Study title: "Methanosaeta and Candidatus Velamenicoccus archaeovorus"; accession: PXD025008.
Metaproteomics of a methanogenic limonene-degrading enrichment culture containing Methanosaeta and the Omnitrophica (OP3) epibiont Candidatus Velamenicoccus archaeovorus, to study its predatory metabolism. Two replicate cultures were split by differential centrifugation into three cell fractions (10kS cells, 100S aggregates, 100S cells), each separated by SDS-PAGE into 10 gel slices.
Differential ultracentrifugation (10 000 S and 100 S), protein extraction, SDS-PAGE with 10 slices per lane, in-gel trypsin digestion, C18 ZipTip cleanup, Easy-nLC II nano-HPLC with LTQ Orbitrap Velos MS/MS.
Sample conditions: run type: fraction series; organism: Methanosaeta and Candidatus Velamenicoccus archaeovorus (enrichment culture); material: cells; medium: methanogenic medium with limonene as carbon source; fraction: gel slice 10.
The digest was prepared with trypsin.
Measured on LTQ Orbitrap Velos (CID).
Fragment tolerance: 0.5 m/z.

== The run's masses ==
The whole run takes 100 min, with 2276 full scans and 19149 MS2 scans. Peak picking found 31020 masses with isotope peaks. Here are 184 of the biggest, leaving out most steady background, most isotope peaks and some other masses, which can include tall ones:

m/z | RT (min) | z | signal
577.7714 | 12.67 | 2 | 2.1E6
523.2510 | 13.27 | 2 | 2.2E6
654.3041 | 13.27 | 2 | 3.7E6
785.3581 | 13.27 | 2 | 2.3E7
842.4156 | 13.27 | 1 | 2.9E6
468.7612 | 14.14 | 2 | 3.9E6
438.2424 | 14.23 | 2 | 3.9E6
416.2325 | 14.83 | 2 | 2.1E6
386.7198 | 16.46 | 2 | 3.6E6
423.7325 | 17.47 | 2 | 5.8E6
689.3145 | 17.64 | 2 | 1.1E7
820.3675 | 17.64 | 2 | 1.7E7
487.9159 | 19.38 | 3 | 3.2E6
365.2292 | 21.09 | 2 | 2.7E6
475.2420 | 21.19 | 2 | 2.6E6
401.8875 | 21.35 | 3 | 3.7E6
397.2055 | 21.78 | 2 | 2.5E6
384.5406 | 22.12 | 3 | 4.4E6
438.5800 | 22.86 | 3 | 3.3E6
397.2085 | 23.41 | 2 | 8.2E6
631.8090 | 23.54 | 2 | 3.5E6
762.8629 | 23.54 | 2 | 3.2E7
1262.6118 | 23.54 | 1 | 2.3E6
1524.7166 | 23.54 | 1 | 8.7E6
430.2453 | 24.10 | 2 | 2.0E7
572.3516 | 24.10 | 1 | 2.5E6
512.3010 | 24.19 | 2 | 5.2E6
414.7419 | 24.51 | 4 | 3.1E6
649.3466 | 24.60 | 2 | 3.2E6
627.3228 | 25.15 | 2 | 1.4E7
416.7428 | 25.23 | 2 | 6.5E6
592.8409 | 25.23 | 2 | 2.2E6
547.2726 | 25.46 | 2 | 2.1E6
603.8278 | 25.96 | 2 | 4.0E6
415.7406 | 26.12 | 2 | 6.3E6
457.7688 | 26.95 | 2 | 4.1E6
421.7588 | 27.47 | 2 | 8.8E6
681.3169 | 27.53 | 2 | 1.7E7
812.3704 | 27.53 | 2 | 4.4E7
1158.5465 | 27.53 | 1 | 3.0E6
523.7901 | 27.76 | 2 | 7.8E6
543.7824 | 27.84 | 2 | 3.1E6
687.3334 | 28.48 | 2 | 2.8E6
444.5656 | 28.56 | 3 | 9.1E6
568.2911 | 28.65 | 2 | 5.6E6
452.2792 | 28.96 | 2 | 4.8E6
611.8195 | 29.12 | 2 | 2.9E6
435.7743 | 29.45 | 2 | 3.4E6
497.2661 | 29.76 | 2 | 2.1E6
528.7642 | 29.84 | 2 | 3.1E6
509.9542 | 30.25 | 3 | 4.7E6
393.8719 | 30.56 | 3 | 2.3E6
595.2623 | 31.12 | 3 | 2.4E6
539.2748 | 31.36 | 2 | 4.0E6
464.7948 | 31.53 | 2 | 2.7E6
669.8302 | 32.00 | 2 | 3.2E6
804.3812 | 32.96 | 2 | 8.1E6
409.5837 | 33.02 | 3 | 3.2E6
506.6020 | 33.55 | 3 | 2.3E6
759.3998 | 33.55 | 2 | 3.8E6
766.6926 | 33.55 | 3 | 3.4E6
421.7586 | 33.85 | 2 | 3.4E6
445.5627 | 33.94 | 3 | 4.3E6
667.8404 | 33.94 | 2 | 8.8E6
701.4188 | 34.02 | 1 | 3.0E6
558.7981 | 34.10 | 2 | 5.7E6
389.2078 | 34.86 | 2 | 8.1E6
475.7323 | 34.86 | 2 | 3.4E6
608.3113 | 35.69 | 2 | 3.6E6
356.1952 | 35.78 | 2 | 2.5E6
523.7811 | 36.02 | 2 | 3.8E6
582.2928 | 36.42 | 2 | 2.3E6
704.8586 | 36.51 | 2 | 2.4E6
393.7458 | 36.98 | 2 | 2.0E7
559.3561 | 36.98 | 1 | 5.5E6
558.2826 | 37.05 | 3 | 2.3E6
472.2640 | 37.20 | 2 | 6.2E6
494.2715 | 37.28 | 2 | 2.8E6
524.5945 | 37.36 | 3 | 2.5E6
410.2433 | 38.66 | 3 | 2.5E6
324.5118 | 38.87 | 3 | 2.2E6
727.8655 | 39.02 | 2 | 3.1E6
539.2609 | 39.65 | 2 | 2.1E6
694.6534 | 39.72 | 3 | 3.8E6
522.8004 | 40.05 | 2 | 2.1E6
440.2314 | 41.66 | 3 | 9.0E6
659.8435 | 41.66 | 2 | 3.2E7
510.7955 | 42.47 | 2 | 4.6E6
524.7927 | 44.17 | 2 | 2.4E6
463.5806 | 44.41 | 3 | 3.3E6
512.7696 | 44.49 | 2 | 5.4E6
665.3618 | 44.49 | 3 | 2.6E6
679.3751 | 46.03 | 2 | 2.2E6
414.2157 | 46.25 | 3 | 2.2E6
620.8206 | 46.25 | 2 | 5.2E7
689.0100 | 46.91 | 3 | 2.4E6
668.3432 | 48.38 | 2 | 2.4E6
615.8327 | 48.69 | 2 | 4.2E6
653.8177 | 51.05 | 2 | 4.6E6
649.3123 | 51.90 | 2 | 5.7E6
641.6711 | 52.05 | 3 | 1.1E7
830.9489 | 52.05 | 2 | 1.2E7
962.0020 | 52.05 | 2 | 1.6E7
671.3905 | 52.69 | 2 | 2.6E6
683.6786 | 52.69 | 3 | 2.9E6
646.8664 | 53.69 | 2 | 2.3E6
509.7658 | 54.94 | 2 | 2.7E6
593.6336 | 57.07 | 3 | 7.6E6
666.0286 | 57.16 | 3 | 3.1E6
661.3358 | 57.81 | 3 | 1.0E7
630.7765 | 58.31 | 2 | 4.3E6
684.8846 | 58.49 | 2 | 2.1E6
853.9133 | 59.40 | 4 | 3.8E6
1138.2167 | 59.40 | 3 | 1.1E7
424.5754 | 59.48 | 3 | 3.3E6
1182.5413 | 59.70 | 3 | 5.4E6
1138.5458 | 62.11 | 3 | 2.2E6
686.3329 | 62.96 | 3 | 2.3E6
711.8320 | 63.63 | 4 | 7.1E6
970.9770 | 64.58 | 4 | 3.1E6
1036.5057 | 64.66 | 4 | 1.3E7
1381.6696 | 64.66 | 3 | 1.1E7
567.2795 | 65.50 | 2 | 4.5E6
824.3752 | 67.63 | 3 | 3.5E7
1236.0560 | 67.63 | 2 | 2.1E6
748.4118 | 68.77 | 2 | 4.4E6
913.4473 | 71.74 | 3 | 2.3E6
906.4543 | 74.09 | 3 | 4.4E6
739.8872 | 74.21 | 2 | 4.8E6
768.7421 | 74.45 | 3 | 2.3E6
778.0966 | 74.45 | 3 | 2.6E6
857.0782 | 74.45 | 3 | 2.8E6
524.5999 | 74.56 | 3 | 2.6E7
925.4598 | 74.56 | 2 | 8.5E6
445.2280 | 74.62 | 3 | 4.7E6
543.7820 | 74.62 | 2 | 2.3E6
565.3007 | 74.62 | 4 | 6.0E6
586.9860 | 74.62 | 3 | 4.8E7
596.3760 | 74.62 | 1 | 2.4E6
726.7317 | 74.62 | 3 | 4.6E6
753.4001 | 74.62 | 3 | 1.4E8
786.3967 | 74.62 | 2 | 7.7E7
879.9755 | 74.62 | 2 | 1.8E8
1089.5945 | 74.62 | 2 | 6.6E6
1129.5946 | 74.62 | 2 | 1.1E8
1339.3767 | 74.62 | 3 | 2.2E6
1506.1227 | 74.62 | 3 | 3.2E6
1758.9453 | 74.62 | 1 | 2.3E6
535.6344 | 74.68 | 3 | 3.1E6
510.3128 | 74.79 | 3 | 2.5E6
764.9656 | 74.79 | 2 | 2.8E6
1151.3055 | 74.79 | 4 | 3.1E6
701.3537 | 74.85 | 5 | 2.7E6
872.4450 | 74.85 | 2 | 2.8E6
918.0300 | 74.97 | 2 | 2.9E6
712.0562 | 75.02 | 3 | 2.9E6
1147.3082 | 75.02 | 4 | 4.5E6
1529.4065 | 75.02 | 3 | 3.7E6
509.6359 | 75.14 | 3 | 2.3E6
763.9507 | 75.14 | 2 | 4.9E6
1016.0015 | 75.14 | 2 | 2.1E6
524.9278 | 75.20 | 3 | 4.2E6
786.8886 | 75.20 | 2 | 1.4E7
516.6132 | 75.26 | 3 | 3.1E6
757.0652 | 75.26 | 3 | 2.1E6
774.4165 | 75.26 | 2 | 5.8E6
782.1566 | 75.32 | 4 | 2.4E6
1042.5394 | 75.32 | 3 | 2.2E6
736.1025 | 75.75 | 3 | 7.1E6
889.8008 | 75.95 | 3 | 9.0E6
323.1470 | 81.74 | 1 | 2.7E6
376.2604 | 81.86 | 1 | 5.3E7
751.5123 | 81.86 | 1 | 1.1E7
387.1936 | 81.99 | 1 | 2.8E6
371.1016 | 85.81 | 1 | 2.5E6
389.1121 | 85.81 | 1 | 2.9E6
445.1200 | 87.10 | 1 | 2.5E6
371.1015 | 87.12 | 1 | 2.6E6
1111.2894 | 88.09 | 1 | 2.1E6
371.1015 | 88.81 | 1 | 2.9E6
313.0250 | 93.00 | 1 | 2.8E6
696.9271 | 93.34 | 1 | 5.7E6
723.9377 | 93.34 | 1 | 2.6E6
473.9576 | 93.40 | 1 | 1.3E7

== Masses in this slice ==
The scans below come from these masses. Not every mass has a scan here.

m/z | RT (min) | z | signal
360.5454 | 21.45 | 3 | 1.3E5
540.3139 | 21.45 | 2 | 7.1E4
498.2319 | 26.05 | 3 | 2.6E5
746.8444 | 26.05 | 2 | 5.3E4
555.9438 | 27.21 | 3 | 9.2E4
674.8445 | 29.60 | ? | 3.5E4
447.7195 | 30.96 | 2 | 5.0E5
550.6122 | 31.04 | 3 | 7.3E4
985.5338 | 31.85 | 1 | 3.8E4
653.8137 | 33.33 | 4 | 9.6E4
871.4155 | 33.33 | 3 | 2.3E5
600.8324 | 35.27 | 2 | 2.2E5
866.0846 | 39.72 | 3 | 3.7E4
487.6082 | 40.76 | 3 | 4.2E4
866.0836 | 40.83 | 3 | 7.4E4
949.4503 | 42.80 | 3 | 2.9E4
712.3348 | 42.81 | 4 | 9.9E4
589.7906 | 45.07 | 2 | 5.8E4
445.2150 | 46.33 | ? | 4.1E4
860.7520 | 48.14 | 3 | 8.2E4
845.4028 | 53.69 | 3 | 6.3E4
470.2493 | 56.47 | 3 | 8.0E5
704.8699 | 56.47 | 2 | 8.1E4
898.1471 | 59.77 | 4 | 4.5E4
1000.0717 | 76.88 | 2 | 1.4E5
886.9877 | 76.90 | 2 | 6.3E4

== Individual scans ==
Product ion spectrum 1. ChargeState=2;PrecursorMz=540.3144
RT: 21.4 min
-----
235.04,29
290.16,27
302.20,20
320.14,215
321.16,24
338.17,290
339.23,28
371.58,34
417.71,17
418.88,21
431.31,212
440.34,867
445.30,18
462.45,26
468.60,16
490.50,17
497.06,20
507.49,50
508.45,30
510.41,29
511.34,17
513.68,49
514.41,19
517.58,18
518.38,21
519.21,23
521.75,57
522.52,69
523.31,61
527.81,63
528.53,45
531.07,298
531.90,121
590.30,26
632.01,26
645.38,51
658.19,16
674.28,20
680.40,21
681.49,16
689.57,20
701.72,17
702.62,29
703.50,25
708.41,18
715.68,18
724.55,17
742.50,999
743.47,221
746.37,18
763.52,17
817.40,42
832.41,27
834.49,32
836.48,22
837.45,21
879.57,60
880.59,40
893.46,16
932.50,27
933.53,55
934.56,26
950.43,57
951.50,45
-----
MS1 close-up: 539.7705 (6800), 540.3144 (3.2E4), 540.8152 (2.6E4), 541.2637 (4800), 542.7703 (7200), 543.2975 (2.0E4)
Possible identities:
- SIHPSLGAAVK (prob. 0.99)
Annotated peaks:
y7: 645.38
y8: 742.50
y9: 879.57
y9(2+): 440.34
b3: 338.17
b9: 834.49
b10: 933.53
y9-18(2+): 431.31
b3-18: 320.14
prec-18(2+): 531.07
y8 M+1: 743.47
y9 M+1: 880.59
b10 M+1: 934.56

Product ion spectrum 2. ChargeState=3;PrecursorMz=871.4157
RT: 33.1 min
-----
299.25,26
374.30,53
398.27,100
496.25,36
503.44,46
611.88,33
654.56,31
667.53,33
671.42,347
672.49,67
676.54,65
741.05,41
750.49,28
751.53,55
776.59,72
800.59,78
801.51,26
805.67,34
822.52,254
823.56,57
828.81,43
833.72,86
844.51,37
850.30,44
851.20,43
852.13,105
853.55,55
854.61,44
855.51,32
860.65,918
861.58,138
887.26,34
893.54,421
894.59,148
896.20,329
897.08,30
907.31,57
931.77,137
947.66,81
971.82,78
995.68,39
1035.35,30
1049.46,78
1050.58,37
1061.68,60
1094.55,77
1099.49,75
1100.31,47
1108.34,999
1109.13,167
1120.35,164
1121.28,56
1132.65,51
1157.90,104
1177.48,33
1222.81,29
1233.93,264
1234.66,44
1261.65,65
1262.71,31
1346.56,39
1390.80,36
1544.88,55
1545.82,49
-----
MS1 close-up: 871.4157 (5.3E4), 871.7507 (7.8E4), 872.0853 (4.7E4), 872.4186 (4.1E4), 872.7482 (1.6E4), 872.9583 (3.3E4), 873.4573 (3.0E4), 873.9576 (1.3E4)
Possible identities:
- VAQVPQQAAPAAEEQM(+15.99)M(+15.99)EPAENLK (prob. 0.99)
Annotated peaks:
y3: 374.30
y4: 503.44
y6: 671.42
y7: 800.59
y8: 947.66
y9: 1094.55
y10(2+): 611.88
y11(2+): 676.54
y12(2+): 741.05
y13(2+): 776.59
y15(2+): 860.65
y16(2+): 896.20
y17(2+): 931.77
y18(2+): 995.68
y20(2+): 1108.34
y21(2+): 1157.90
b3: 299.25
b4: 398.27
b7: 751.53
b8: 822.52
b9: 893.54
b11: 1061.68
b12: 1132.65
b13: 1261.65
b14: 1390.80
b16(2+): 833.72
b21(2+): 1120.35
b23(2+): 1233.93
y6 M+1: 672.49
y7 M+1: 801.51
b8 M+1: 823.56
b9 M+1: 894.59
b13 M+1: 1262.71

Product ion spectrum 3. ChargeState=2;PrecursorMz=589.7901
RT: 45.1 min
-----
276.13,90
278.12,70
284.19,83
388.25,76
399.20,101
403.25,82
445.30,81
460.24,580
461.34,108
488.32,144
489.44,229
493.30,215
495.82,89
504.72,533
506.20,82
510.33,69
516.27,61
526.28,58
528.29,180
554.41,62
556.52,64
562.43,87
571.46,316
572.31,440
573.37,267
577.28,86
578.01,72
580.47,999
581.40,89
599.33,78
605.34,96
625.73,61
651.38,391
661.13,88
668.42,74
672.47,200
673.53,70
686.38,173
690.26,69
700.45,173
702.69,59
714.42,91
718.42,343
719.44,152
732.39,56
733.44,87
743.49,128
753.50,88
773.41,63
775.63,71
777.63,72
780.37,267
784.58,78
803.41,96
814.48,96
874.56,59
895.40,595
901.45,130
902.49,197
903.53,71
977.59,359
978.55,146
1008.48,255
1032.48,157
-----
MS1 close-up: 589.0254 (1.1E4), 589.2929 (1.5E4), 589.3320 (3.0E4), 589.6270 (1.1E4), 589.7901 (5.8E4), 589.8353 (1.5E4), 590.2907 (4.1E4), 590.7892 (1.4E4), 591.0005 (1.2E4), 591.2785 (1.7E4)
Possible identities:
- GLLDEASSQMK (prob. 0.99)
Annotated peaks:
y2: 278.12
y4: 493.30
y6: 651.38
y7: 780.37
y8: 895.40
y9: 1008.48
y9(2+): 504.72
b3: 284.19
b4: 399.20
b5: 528.29
b6: 599.33
b7: 686.38
b8: 773.41
b9: 901.45
b10: 1032.48
y3-18: 388.25
b5-18: 510.33
b7-18: 668.42

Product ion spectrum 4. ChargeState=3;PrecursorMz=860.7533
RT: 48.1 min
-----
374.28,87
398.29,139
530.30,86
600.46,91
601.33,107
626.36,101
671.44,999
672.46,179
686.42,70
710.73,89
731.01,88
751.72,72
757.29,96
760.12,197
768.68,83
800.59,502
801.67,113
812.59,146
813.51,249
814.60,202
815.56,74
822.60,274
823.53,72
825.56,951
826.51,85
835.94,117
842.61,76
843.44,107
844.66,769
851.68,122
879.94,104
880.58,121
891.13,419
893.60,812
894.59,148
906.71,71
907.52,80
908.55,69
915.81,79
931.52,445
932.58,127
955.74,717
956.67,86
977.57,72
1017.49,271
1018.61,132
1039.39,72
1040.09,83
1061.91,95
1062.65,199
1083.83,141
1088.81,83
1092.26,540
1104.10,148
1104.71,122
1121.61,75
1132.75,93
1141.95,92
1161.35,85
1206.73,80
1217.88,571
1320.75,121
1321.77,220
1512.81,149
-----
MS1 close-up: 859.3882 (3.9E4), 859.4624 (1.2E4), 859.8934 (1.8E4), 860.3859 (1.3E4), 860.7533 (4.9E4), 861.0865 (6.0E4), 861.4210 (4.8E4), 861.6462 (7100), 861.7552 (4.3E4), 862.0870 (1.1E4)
Relative to scan 2, this peptide measures about 31.99 Da lighter. The peaks in common include that scan's b4, b8, b9, b12, y3, y6 and y7. Shifted by that mass, divided by the ion's charge: that scan's b21(2+) to 1104.10, b23(2+) to 1217.88, y9 to 1062.65, y15(2+) to 844.66, y16(2+) to 879.94.
Possible identities:
- VAQVPQQAAPAAEEQMMEPAENLK (prob. 0.99)
Annotated peaks:
y3: 374.28
y6: 671.44
y7: 800.59
y8: 931.52
y9: 1062.65
y15(2+): 844.66
y16(2+): 879.94
y17(2+): 915.81
y20(2+): 1092.26
y21(2+): 1141.95
b4: 398.29
b8: 822.60
b9: 893.60
b12: 1132.75
b15(2+): 760.12
b16(2+): 825.56
b17(2+): 891.13
b18(2+): 955.74
b20(2+): 1039.39
b21(2+): 1104.10
b22(2+): 1161.35
b23(2+): 1217.88
y17-18(2+): 906.71
y6 M+1: 672.46
y7 M+1: 801.67
b8 M+1: 823.53
b9 M+1: 894.59
y8 M+1: 932.58

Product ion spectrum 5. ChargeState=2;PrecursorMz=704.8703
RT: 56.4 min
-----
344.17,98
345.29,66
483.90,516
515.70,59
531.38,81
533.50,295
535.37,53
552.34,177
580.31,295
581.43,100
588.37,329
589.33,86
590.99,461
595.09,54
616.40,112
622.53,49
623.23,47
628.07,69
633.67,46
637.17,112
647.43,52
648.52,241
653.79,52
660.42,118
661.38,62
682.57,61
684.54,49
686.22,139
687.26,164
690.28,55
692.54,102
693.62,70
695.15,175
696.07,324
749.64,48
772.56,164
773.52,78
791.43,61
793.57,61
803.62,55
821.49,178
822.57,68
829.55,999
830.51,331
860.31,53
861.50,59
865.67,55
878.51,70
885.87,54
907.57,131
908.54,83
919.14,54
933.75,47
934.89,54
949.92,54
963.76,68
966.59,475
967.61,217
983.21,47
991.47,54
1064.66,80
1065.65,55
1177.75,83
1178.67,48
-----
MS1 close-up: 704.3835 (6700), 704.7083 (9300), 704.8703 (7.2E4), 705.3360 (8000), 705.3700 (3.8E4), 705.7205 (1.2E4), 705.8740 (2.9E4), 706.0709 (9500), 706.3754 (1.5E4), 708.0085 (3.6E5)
Possible identities:
- IDDVHGALGWLGR (prob. 0.99)
Annotated peaks:
y3: 345.29
y4: 531.38
y5: 588.37
y7: 772.56
y8: 829.55
y9: 966.59
y9(2+): 483.90
y10(2+): 533.50
y11(2+): 590.99
y12(2+): 648.52
b3: 344.17
b5: 580.31
b8: 821.49
b9: 878.51
b10: 1064.66
b11: 1177.75
b7-18: 690.28
a5: 552.34
prec-18(2+): 696.07
b5 M+1: 581.43
y5 M+1: 589.33
y7 M+1: 773.52
b8 M+1: 822.57
y8 M+1: 830.51
y9 M+1: 967.61
b11 M+1: 1178.67

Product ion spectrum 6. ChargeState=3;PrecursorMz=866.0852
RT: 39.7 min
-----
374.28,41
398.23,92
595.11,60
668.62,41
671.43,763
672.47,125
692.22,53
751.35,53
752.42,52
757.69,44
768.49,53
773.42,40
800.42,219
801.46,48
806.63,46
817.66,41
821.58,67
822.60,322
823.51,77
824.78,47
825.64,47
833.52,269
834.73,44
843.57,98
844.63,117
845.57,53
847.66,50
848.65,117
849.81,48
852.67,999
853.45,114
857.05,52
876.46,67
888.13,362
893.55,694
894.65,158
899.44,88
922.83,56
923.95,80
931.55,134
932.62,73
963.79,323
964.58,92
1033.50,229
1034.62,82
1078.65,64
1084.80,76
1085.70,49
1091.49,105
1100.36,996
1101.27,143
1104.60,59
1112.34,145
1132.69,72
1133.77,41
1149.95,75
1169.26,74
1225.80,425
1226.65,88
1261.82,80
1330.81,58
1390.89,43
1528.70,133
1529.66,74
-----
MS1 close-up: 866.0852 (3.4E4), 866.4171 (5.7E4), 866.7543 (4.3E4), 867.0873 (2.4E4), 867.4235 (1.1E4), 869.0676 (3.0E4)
Relative to scan 2, this peptide measures about 15.99 Da lighter. Recurring here: that scan's b9, b12, b13, b14, b16(2+), y3, y6 and y7. Shifted by that mass, divided by the ion's charge: that scan's b21(2+) to 1112.34, b23(2+) to 1225.80, y8 to 931.55, y9 to 1078.65, y13(2+) to 768.49.
Possible identities:
- VAQVPQQAAPAAEEQM(+15.99)MEPAENLK (prob. 0.98)
Annotated peaks:
y3: 374.28
y6: 671.43
y7: 800.42
y8: 931.55
y9: 1078.65
y13(2+): 768.49
y15(2+): 852.67
y16(2+): 888.13
y20(2+): 1100.36
b4: 398.23
b8: 822.60
b9: 893.55
b12: 1132.69
b13: 1261.82
b14: 1390.89
b16(2+): 833.52
b18(2+): 963.79
b21(2+): 1112.34
b22(2+): 1169.26
b23(2+): 1225.80
y15-18(2+): 843.57
b9-17: 876.46
y6 M+1: 672.47
y7 M+1: 801.46
b8 M+1: 823.51
b9 M+1: 894.65
y8 M+1: 932.62
b12 M+1: 1133.77

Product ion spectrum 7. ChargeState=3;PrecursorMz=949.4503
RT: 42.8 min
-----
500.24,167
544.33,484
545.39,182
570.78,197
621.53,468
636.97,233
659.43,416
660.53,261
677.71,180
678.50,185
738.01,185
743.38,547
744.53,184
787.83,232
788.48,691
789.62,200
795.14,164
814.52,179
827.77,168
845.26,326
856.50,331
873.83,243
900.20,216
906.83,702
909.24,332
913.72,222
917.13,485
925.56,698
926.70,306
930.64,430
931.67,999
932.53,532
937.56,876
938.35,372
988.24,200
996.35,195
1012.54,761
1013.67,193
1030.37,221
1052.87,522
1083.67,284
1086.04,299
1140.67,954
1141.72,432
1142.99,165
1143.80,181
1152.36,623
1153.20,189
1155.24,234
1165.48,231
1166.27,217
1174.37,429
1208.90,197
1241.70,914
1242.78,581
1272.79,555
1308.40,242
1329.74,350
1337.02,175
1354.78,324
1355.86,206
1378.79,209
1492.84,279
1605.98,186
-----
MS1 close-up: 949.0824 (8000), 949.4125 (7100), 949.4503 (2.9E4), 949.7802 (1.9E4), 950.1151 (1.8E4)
Possible identities:
- ERVDQDLSSGNAGYLTGASHEDLQAGR (prob. 0.99)
Annotated peaks:
y5: 544.33
y6: 659.43
y7: 788.48
y8: 925.56
y9: 1012.54
y10: 1083.67
y11: 1140.67
y11(2+): 570.78
y12: 1241.70
y12(2+): 621.53
y13: 1354.78
y15(2+): 787.83
y18(2+): 909.24
y20(2+): 996.35
y21(2+): 1052.87
y23(2+): 1174.37
y26(3+): 906.83
b4: 500.24
b6: 743.38
b7: 856.50
b12(2+): 636.97
b13: 1329.74
b14: 1492.84
b15: 1605.98
b22(2+): 1152.36
b23(2+): 1208.90
b25(2+): 1308.40
b26(2+): 1337.02
y16-18(2+): 814.52
y18-18(2+): 900.20
b14-18(2+): 738.01
b24(2+) or b12: 1272.79
y5 M+1: 545.39
b6 M+1: 744.53
y7 M+1: 789.62
y8 M+1: 926.70
y9 M+1: 1013.67
y11 M+1: 1141.72
y12 M+1: 1242.78
y13 M+1: 1355.86

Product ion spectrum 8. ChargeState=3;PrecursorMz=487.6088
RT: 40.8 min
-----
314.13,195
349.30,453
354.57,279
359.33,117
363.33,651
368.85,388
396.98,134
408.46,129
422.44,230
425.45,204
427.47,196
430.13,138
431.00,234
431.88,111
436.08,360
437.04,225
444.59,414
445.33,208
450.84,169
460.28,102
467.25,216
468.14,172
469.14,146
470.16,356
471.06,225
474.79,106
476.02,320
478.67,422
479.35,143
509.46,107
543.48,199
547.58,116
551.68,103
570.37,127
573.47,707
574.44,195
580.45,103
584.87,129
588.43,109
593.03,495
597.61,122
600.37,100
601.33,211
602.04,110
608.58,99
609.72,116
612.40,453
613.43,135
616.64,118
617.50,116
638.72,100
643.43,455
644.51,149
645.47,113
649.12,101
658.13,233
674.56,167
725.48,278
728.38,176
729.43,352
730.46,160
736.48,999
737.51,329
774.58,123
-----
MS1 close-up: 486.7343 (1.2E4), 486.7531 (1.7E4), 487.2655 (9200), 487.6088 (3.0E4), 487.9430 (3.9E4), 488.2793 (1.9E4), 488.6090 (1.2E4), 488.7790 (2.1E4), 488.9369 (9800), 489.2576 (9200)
Possible identities:
- KNPGTNLYEIALK (prob. 0.98)
Annotated peaks:
y5: 573.47
y6: 736.48
y6(2+): 368.85
y7(2+): 425.45
b6: 612.40
b7: 725.48
b7(2+): 363.33
b9(2+): 509.46
b12(2+) or y12-18(2+): 658.13
y5 M+1: 574.44
b6 M+1: 613.43
y6 M+1: 737.51

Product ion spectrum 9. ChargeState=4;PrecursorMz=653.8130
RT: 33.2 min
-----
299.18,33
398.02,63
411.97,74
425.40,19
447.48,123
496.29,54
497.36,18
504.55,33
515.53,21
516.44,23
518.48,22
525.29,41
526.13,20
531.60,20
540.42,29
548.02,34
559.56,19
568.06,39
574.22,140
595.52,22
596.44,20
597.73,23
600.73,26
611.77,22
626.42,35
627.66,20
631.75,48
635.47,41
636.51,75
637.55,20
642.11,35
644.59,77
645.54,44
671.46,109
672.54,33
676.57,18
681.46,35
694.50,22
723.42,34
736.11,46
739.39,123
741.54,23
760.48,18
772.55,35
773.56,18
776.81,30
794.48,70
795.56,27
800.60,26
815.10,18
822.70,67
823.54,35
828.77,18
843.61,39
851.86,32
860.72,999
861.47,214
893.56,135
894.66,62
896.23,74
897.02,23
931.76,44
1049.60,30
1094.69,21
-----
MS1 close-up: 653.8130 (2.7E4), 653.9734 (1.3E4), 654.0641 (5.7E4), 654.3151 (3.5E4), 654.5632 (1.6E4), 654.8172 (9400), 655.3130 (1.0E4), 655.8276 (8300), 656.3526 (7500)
Same neutral mass as scan 2, at another charge and at about the same time. The peaks in common include scan 2's b3, b9, y6, y7, y9 and y15(2+).
Possible identities:
- VAQVPQQAAPAAEEQM(+15.99)M(+15.99)EPAENLK (prob. 0.99)
Annotated peaks:
y5: 574.22
y6: 671.46
y7: 800.60
y9: 1094.69
y15(2+): 860.72
b3: 299.18
b9: 893.56
b9(2+): 447.48
y6 M+1: 672.54
b9 M+1: 894.66

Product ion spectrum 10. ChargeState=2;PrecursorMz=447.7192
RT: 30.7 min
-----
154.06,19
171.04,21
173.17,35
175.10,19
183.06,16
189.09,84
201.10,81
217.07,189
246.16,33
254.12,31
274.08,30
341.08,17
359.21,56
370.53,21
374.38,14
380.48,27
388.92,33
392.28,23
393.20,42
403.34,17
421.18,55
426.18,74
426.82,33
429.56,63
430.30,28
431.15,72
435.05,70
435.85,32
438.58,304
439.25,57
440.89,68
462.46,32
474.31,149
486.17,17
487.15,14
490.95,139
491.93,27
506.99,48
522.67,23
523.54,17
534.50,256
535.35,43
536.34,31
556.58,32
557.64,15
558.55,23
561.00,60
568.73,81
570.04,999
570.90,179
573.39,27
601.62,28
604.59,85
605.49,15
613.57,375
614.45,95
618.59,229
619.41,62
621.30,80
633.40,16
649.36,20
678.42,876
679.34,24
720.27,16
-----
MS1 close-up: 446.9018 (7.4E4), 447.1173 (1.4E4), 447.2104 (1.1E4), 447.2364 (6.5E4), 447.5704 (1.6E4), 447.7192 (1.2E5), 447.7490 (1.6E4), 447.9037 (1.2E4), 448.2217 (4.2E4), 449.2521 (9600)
Possible identities:
- SEGFDIAR (prob. 0.99)
Annotated peaks:
y1: 175.10
y3: 359.21
y4: 474.31
y5: 621.30
y6: 678.42
b2: 217.07
b3: 274.08
b4: 421.18
b6: 649.36
b7: 720.27
a2: 189.09
a4: 393.20
prec-18(2+): 438.58
y6 M+1: 679.34

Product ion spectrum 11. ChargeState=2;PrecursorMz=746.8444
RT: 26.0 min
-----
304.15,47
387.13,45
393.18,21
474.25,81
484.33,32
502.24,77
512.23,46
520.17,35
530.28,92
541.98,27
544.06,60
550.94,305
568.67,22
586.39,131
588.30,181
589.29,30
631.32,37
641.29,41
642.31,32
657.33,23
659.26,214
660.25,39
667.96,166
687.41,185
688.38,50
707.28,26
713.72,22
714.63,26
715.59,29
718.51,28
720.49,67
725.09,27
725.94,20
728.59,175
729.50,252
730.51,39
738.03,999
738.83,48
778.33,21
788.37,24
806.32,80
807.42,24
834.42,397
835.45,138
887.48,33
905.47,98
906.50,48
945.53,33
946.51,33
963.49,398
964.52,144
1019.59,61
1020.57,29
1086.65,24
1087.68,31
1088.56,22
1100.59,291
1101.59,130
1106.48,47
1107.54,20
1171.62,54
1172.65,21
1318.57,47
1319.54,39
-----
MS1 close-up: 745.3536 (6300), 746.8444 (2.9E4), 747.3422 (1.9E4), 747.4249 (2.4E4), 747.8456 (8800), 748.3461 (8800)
Possible identities:
- GTYAHEFVNSPDR (prob. 0.99)
Annotated peaks:
y3: 387.13
y4: 474.25
y5: 588.30
y6: 687.41
y7: 834.42
y8: 963.49
y9: 1100.59
y9(2+): 550.94
y10: 1171.62
y10(2+): 586.39
y11(2+): 667.96
y12(2+): 718.51
b4: 393.18
b5: 530.28
b6: 659.26
b7: 806.32
b8: 905.47
b9: 1019.59
b10: 1106.48
b12: 1318.57
y8-18: 945.53
b3-18: 304.15
b5-18: 512.23
b6-18: 641.29
b7-18: 788.37
b8-18: 887.48
a5: 502.24
a6: 631.32
prec-18(2+): 738.03
y5 M+1: 589.29
b6 M+1: 660.25
y6 M+1: 688.38
b7 M+1: 807.42
y7 M+1: 835.45
b8 M+1: 906.50
y8 M+1: 964.52
b9 M+1: 1020.57
y9 M+1: 1101.59
b10 M+1: 1107.54
y10 M+1: 1172.65
b12 M+1: 1319.54

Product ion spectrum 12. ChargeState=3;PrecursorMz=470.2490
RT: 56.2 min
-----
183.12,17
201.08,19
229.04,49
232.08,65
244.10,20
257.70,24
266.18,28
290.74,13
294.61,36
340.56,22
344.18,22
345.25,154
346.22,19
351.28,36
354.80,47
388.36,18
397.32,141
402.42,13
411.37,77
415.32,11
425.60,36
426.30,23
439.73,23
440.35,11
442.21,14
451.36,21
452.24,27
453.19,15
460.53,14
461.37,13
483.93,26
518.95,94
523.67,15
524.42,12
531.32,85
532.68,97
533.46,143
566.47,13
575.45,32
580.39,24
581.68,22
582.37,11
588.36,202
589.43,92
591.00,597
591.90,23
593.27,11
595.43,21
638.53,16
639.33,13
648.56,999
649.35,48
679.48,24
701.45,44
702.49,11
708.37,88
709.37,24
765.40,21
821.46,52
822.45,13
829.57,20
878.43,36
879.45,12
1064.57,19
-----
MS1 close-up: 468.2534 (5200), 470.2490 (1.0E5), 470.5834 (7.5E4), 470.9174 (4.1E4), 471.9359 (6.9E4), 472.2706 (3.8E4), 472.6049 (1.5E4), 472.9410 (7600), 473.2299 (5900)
The same neutral mass as scan 5, in a different charge state and at about the same time. Recurring here: that scan's y3, y4, y5, y8, y9(2+), y10(2+), y11(2+) and y12(2+).
Possible identities:
- IDDVHGALGWLGR (prob. 0.99)
Annotated peaks:
y2: 232.08
y3: 345.25
y4: 531.32
y4(2+): 266.18
y5: 588.36
y6: 701.45
y6(2+): 351.28
y8: 829.57
y9(2+): 483.93
y10(2+): 533.46
y11(2+): 591.00
y12(2+): 648.56
b2: 229.04
b3: 344.18
b7: 708.37
b7(2+): 354.80
b8: 821.46
b8(2+): 411.37
b9: 878.43
b9(2+): 439.73
b10: 1064.57
b10(2+): 532.68
y6 M+1: 702.49
b7 M+1: 709.37
b8 M+1: 822.45
b9 M+1: 879.45

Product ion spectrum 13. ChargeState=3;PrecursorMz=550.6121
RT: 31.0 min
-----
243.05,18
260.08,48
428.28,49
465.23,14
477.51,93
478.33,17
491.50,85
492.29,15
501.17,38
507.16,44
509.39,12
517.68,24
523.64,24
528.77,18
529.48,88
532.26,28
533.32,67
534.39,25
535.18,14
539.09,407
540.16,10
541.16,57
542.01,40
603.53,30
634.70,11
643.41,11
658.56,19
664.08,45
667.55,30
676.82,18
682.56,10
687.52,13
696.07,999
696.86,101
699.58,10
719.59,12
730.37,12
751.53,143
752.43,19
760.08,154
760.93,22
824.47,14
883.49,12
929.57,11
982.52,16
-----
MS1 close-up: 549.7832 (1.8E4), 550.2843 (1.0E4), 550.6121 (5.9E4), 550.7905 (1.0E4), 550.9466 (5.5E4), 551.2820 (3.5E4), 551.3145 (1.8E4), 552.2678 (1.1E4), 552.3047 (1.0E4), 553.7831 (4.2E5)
Possible identities:
- MQGQEM(+15.99)ILKAEVEK (prob. 0.99)
Annotated peaks:
y9(2+): 539.09
y10(2+): 603.53
y11(2+): 667.55
y12(2+): 696.07
y13(2+): 760.08
y13(3+): 507.16
b2: 260.08
b4-17: 428.28
b9-18(2+): 529.48

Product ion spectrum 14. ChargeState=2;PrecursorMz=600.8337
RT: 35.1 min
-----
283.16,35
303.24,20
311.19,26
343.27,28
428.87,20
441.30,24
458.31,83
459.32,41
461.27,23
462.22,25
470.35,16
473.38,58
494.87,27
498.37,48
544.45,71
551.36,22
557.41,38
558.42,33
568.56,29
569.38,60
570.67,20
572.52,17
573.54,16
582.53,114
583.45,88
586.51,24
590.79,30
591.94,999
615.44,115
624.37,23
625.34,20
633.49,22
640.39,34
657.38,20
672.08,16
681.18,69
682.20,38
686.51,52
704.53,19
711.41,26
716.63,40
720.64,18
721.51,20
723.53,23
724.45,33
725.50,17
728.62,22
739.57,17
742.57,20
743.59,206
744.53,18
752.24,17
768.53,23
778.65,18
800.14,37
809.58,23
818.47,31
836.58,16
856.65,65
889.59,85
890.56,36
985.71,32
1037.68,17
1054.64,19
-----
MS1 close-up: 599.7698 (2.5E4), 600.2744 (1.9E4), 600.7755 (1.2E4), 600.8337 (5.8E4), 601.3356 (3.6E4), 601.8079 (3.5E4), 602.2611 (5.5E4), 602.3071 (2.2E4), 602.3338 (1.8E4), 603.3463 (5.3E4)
Possible identities:
- QSELGAAAGLGVK (prob. 0.99)
Annotated peaks:
y3: 303.24
y5: 473.38
y6: 544.45
y7: 615.44
y8: 686.51
y9: 743.59
y10: 856.65
y10(2+): 428.87
y11: 985.71
b4: 458.31
b6: 586.51
b7: 657.38
b4-17: 441.30
b5-17: 498.37
b6-17: 569.38
b7-17: 640.39
b8-17: 711.41
b9-17: 768.53
prec-18(2+): 591.94
y9 M+1: 744.53

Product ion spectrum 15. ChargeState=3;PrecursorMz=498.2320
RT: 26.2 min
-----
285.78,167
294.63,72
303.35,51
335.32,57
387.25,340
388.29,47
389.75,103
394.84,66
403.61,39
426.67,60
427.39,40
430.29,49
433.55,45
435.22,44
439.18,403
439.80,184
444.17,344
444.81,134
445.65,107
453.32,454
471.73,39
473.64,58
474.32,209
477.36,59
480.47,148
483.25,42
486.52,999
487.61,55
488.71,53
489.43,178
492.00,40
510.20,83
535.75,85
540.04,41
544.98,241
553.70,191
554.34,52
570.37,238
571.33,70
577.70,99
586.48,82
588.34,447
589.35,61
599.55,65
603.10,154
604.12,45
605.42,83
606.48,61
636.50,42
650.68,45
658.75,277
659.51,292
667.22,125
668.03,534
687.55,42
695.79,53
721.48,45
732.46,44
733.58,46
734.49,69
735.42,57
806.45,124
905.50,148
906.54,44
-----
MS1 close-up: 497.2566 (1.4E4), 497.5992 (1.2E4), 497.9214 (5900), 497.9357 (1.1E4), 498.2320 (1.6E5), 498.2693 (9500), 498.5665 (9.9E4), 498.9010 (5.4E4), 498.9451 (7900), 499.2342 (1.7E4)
The same neutral mass as scan 11, at another charge and at about the same time. Recurring here: scan 11's b7, b8, y3, y4, y5, y6, y10(2+) and y11(2+).
Possible identities:
- GTYAHEFVNSPDR (prob. 0.99)
Annotated peaks:
y3: 387.25
y4: 474.32
y5: 588.34
y6: 687.55
y10(2+): 586.48
y11(2+): 668.03
b7: 806.45
b8: 905.50
b8(2+): 453.32
b9(2+): 510.20
b10(2+): 553.70
y5-18: 570.37
b10-18(2+): 544.98
y3 M+1: 388.29
y5 M+1: 589.35
b8 M+1: 906.54

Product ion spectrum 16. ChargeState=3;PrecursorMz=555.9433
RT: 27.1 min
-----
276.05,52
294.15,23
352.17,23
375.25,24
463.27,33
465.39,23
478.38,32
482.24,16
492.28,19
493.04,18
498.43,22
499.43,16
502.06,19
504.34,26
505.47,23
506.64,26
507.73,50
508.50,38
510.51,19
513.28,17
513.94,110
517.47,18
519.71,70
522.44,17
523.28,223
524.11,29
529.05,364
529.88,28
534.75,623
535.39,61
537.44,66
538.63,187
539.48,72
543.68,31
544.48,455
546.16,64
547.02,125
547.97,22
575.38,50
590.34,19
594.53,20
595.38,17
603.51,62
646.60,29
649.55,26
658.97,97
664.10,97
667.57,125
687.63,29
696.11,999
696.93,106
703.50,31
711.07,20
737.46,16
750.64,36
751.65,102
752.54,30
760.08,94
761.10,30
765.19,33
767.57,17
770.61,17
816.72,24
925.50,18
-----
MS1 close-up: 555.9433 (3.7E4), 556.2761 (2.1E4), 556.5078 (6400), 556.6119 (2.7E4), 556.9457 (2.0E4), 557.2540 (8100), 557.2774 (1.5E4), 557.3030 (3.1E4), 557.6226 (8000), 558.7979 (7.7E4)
Compared with scan 13, the neutral mass is about 15.99 Da heavier. Shared peaks include that scan's y9(2+), y10(2+), y11(2+) and y13(2+).
Possible identities:
- M(+15.99)QGQEM(+15.99)ILKAEVEK (prob. 0.99)
Annotated peaks:
y3: 375.25
y4: 504.34
y5: 575.38
y6: 703.50
y8(2+): 465.39
y9(2+): 538.63
y10(2+): 603.51
y11(2+): 667.57
y13(2+): 760.08
y12(2+) or b12(2+): 696.11

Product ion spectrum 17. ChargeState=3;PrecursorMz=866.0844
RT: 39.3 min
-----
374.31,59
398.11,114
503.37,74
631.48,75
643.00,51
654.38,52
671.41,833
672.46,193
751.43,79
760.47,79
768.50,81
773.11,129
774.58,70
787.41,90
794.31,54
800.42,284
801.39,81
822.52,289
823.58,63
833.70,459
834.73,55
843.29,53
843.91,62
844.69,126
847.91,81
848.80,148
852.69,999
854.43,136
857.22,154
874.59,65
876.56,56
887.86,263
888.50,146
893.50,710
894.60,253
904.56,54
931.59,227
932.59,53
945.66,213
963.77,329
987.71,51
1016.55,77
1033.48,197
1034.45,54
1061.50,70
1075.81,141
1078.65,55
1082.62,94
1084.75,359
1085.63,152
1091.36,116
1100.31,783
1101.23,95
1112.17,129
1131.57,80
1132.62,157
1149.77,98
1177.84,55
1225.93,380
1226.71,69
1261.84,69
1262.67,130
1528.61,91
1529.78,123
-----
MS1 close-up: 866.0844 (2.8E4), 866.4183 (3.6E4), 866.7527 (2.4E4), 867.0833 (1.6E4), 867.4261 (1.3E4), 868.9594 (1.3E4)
Same precursor as scan 6 and at about the same time. The peaks in common include that scan's y6, y7, y8, y9, y13(2+), y15(2+), y16(2+) and y20(2+).
Possible identities:
- VAQVPQQAAPAAEEQM(+15.99)MEPAENLK (prob. 0.98)
Annotated peaks:
y3: 374.31
y4: 503.37
y6: 671.41
y7: 800.42
y8: 931.59
y9: 1078.65
y13(2+): 768.50
y15(2+): 852.69
y16(2+): 887.86
y18(2+): 987.71
y20(2+): 1100.31
y21(2+): 1149.77
b7: 751.43
b8: 822.52
b9: 893.50
b12: 1132.62
b13: 1261.84
b13(2+): 631.48
b16(2+): 833.70
b18(2+): 963.77
b21(2+): 1112.17
b23(2+): 1225.93
y6-17: 654.38
b9-17: 876.56
y6 M+1: 672.46
y7 M+1: 801.39
b8 M+1: 823.58
b9 M+1: 894.60
y8 M+1: 932.59

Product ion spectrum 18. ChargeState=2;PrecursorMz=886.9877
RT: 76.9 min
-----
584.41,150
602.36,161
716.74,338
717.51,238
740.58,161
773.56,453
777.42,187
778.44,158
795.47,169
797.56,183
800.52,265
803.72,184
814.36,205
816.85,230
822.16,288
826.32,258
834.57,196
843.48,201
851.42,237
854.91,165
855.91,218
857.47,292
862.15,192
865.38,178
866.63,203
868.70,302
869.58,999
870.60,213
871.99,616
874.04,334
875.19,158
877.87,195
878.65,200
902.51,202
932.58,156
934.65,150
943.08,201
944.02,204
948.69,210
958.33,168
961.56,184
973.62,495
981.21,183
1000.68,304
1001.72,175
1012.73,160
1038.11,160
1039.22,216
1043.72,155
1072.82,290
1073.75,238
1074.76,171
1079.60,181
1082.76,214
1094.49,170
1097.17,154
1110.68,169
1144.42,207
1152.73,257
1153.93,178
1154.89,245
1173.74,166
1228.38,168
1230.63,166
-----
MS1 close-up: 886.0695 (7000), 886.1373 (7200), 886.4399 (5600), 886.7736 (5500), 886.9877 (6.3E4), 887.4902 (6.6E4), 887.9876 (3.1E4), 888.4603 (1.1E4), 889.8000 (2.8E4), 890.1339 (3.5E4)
Possible identities:
- PFLDEVVAEGLITLEK (prob. 0.70)
Annotated peaks:
y6: 716.74
y7: 773.56
y8: 902.51
y9: 973.62
y10: 1072.82
b5: 602.36
b7: 800.52
b9: 1000.68
b5-18: 584.41
b11-18: 1152.73
b9 M+1: 1001.72
y10 M+1: 1073.75

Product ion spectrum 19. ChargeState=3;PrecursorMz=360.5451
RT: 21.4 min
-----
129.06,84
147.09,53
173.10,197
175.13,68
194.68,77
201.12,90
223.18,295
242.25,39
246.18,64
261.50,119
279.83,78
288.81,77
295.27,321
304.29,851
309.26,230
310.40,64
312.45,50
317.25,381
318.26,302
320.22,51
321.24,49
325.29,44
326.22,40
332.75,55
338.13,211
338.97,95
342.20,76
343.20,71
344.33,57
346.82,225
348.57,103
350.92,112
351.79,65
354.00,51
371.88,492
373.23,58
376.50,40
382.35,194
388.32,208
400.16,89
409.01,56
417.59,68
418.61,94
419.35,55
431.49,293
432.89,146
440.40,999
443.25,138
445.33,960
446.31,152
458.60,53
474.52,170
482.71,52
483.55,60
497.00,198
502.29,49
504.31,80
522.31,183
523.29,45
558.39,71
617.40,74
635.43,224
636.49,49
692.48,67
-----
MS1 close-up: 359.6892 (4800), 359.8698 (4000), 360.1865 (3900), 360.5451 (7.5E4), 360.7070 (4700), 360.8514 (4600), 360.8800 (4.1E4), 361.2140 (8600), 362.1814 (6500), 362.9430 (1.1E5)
Possible identities:
- SIHPSLGAAVK (prob. 0.99)
Annotated peaks:
y1: 147.09
y2: 246.18
y3: 317.25
y4: 388.32
y5: 445.33
y5(2+): 223.18
y6: 558.39
y6(2+): 279.83
y8(2+): 371.88
y9(2+): 440.40
y10(2+): 497.00
b2: 201.12
b3: 338.13
b5: 522.31
b6: 635.43
b7: 692.48
b7(2+): 346.82
b8(2+): 382.35
b3-18: 320.22
b5-18: 504.31
b6-18: 617.40
b6-18(2+): 309.26
a2: 173.10
y5 M+1: 446.31
b5 M+1: 523.29
b6 M+1: 636.49

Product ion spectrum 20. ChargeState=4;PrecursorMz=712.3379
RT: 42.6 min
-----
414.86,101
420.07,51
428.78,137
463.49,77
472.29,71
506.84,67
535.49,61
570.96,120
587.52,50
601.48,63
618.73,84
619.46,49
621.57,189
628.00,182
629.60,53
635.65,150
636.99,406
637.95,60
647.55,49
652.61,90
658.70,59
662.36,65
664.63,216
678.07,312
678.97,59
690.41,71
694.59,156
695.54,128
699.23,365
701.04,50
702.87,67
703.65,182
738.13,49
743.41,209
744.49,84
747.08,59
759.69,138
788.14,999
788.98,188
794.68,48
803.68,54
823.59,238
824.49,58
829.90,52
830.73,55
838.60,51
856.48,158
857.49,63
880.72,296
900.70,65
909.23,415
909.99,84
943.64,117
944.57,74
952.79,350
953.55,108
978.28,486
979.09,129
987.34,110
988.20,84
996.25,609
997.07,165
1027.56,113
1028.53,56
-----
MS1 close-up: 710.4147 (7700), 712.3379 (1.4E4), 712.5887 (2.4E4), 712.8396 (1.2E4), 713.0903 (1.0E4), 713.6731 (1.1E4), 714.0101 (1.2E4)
The same neutral mass as scan 7, in a different charge state and at about the same time. The peaks in common include scan 7's b6, b7, b12(2+), y11(2+), y18(2+) and y20(2+).
Possible identities:
- ERVDQDLSSGNAGYLTGASHEDLQAGR (prob. 0.99)
Annotated peaks:
y11(2+): 570.96
y13(2+): 678.07
y14(2+): 759.69
y16(2+): 823.59
y17(2+): 880.72
y18(2+): 909.23
y19(2+): 952.79
y20(2+): 996.25
b6: 743.41
b7: 856.48
b7(2+): 428.78
b12(2+): 636.99
y7 or y15(2+): 788.14
b6 M+1: 744.49
b7 M+1: 857.49

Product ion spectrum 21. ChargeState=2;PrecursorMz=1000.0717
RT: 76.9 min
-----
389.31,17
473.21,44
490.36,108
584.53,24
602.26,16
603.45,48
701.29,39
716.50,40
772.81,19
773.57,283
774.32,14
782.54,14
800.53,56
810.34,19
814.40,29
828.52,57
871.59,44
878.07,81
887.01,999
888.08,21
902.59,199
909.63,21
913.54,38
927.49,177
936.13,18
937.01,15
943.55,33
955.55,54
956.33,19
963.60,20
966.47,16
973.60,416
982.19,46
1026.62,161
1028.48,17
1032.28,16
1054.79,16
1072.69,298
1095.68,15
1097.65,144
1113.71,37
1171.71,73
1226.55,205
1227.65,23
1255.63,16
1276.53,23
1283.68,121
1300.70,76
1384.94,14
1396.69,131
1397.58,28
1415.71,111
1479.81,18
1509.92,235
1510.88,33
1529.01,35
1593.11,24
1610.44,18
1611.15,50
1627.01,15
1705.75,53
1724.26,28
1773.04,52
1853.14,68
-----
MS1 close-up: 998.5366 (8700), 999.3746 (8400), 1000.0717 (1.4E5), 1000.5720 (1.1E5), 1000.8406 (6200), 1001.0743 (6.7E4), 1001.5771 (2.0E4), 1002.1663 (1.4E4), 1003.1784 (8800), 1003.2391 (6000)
Possible identities:
- ILPFLDEVVAEGLITLEK (prob. 0.99)
Annotated peaks:
y3: 389.31
y4: 490.36
y5: 603.45
y6: 716.50
y7: 773.57
y8: 902.59
y9: 973.60
y10: 1072.69
y11: 1171.71
y12: 1300.70
y13: 1415.71
y14: 1529.01
y16: 1773.04
y16(2+): 887.01
y17(2+): 943.55
b5: 584.53
b7: 828.52
b8: 927.49
b9: 1026.62
b10: 1097.65
b11: 1226.55
b12: 1283.68
b13: 1396.69
b14: 1509.92
b15: 1611.15
b17: 1853.14
y9-18: 955.55
y16-18(2+): 878.07
b8-18: 909.63
a7: 800.53
b11 M+1: 1227.65
b13 M+1: 1397.58

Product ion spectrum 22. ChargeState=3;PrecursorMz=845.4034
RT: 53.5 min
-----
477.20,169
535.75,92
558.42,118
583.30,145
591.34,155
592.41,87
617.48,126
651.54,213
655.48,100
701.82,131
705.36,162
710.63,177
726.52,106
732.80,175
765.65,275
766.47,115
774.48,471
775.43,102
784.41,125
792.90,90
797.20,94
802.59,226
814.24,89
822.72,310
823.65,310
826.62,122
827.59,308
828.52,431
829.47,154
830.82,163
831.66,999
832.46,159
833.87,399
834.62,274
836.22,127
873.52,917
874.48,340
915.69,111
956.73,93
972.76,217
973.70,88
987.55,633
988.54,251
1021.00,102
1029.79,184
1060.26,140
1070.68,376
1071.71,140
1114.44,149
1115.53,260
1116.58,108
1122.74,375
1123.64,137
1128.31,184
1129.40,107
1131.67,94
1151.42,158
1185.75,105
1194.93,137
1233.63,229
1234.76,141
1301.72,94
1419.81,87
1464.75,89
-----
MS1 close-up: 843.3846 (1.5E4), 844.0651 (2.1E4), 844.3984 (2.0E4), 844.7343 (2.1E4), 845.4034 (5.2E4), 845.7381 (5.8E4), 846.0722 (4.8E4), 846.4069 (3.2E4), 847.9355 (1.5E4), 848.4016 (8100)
Possible identities:
- KTQNQGWAGVYWQNPANNWGSK (prob. 0.99)
Annotated peaks:
y4: 477.20
y5: 591.34
y6: 705.36
y8: 873.52
y9: 987.55
y10: 1115.53
y10(2+): 558.42
y11: 1301.72
y11(2+): 651.54
y12: 1464.75
y12(2+): 732.80
b10: 1070.68
b10(2+): 535.75
b11: 1233.63
b11(2+): 617.48
b12: 1419.81
b12(2+): 710.63
b13(2+): 774.48
b14(2+): 831.66
b16(2+): 915.69
b17(2+): 972.76
b18(2+): 1029.79
b19(2+): 1122.74
b20(2+): 1151.42
b5-17: 583.30
b13-18(2+): 765.65
b14-18(2+): 822.72
b21-18(2+): 1185.75
y8 M+1: 874.48
y9 M+1: 988.54
b10 M+1: 1071.71
y10 M+1: 1116.58
b11 M+1: 1234.76

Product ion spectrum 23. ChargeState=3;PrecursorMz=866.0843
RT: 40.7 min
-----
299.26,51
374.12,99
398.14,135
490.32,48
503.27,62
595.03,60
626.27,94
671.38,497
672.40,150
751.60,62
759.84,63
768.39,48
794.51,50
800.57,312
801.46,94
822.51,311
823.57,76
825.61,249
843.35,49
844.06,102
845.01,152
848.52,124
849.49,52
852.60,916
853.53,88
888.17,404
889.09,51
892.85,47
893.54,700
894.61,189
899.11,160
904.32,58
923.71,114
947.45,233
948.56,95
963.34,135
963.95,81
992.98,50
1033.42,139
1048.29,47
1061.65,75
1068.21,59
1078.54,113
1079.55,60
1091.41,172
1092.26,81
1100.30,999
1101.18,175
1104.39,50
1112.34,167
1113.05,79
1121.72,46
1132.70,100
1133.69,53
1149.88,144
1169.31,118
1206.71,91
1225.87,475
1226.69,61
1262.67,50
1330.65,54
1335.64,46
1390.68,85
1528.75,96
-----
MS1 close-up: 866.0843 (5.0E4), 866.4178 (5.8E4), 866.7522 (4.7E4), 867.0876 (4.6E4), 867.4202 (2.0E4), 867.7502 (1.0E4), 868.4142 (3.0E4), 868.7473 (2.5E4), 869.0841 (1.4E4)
Same precursor as scan 17. A modification may sit on another residue here, which would move the fragments between the two sites. Shared peaks include that scan's y6, y7, y9, y13(2+), y15(2+), y16(2+), y20(2+) and y21(2+).
Possible identities:
- VAQVPQQAAPAAEEQMM(+15.99)EPAENLK (prob. 0.98)
Annotated peaks:
y4: 503.27
y6: 671.38
y7: 800.57
y8: 947.45
y9: 1078.54
y10: 1206.71
y11: 1335.64
y13(2+): 768.39
y15(2+): 852.60
y16(2+): 888.17
y17(2+): 923.71
y20(2+): 1100.30
y21(2+): 1149.88
b3: 299.26
b4: 398.14
b8: 822.51
b9: 893.54
b11: 1061.65
b12: 1132.70
b14: 1390.68
b16(2+): 825.61
b17(2+): 899.11
b18(2+): 963.34
b21(2+): 1112.34
b22(2+): 1169.31
b23(2+): 1225.87
a8: 794.51
y6 M+1: 672.40
y7 M+1: 801.46
b8 M+1: 823.57
b9 M+1: 894.61
y8 M+1: 948.56
y9 M+1: 1079.55
b12 M+1: 1133.69

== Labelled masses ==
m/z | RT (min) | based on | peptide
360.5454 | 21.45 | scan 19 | SIHPSLGAAVK
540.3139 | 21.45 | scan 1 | SIHPSLGAAVK
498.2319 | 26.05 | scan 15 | GTYAHEFVNSPDR
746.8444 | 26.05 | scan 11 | GTYAHEFVNSPDR
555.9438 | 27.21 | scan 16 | M(+15.99)QGQEM(+15.99)ILKAEVEK
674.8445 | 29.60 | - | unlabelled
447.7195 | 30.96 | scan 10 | SEGFDIAR
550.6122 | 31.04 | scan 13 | MQGQEM(+15.99)ILKAEVEK
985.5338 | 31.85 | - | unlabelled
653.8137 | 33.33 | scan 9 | VAQVPQQAAPAAEEQM(+15.99)M(+15.99)EPAENLK
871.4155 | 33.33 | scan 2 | VAQVPQQAAPAAEEQM(+15.99)M(+15.99)EPAENLK
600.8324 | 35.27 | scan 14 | QSELGAAAGLGVK
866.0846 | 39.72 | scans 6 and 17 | VAQVPQQAAPAAEEQM(+15.99)MEPAENLK
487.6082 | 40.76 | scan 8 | KNPGTNLYEIALK
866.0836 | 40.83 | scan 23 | VAQVPQQAAPAAEEQMM(+15.99)EPAENLK
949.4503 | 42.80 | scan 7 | ERVDQDLSSGNAGYLTGASHEDLQAGR
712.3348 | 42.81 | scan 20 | ERVDQDLSSGNAGYLTGASHEDLQAGR
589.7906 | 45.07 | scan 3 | GLLDEASSQMK
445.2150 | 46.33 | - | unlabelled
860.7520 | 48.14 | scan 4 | VAQVPQQAAPAAEEQMMEPAENLK
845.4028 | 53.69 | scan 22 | KTQNQGWAGVYWQNPANNWGSK
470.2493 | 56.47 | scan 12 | IDDVHGALGWLGR
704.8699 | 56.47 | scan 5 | IDDVHGALGWLGR
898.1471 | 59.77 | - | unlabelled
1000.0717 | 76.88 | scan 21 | ILPFLDEVVAEGLITLEK
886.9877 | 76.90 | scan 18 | PFLDEVVAEGLITLEK (uncertain)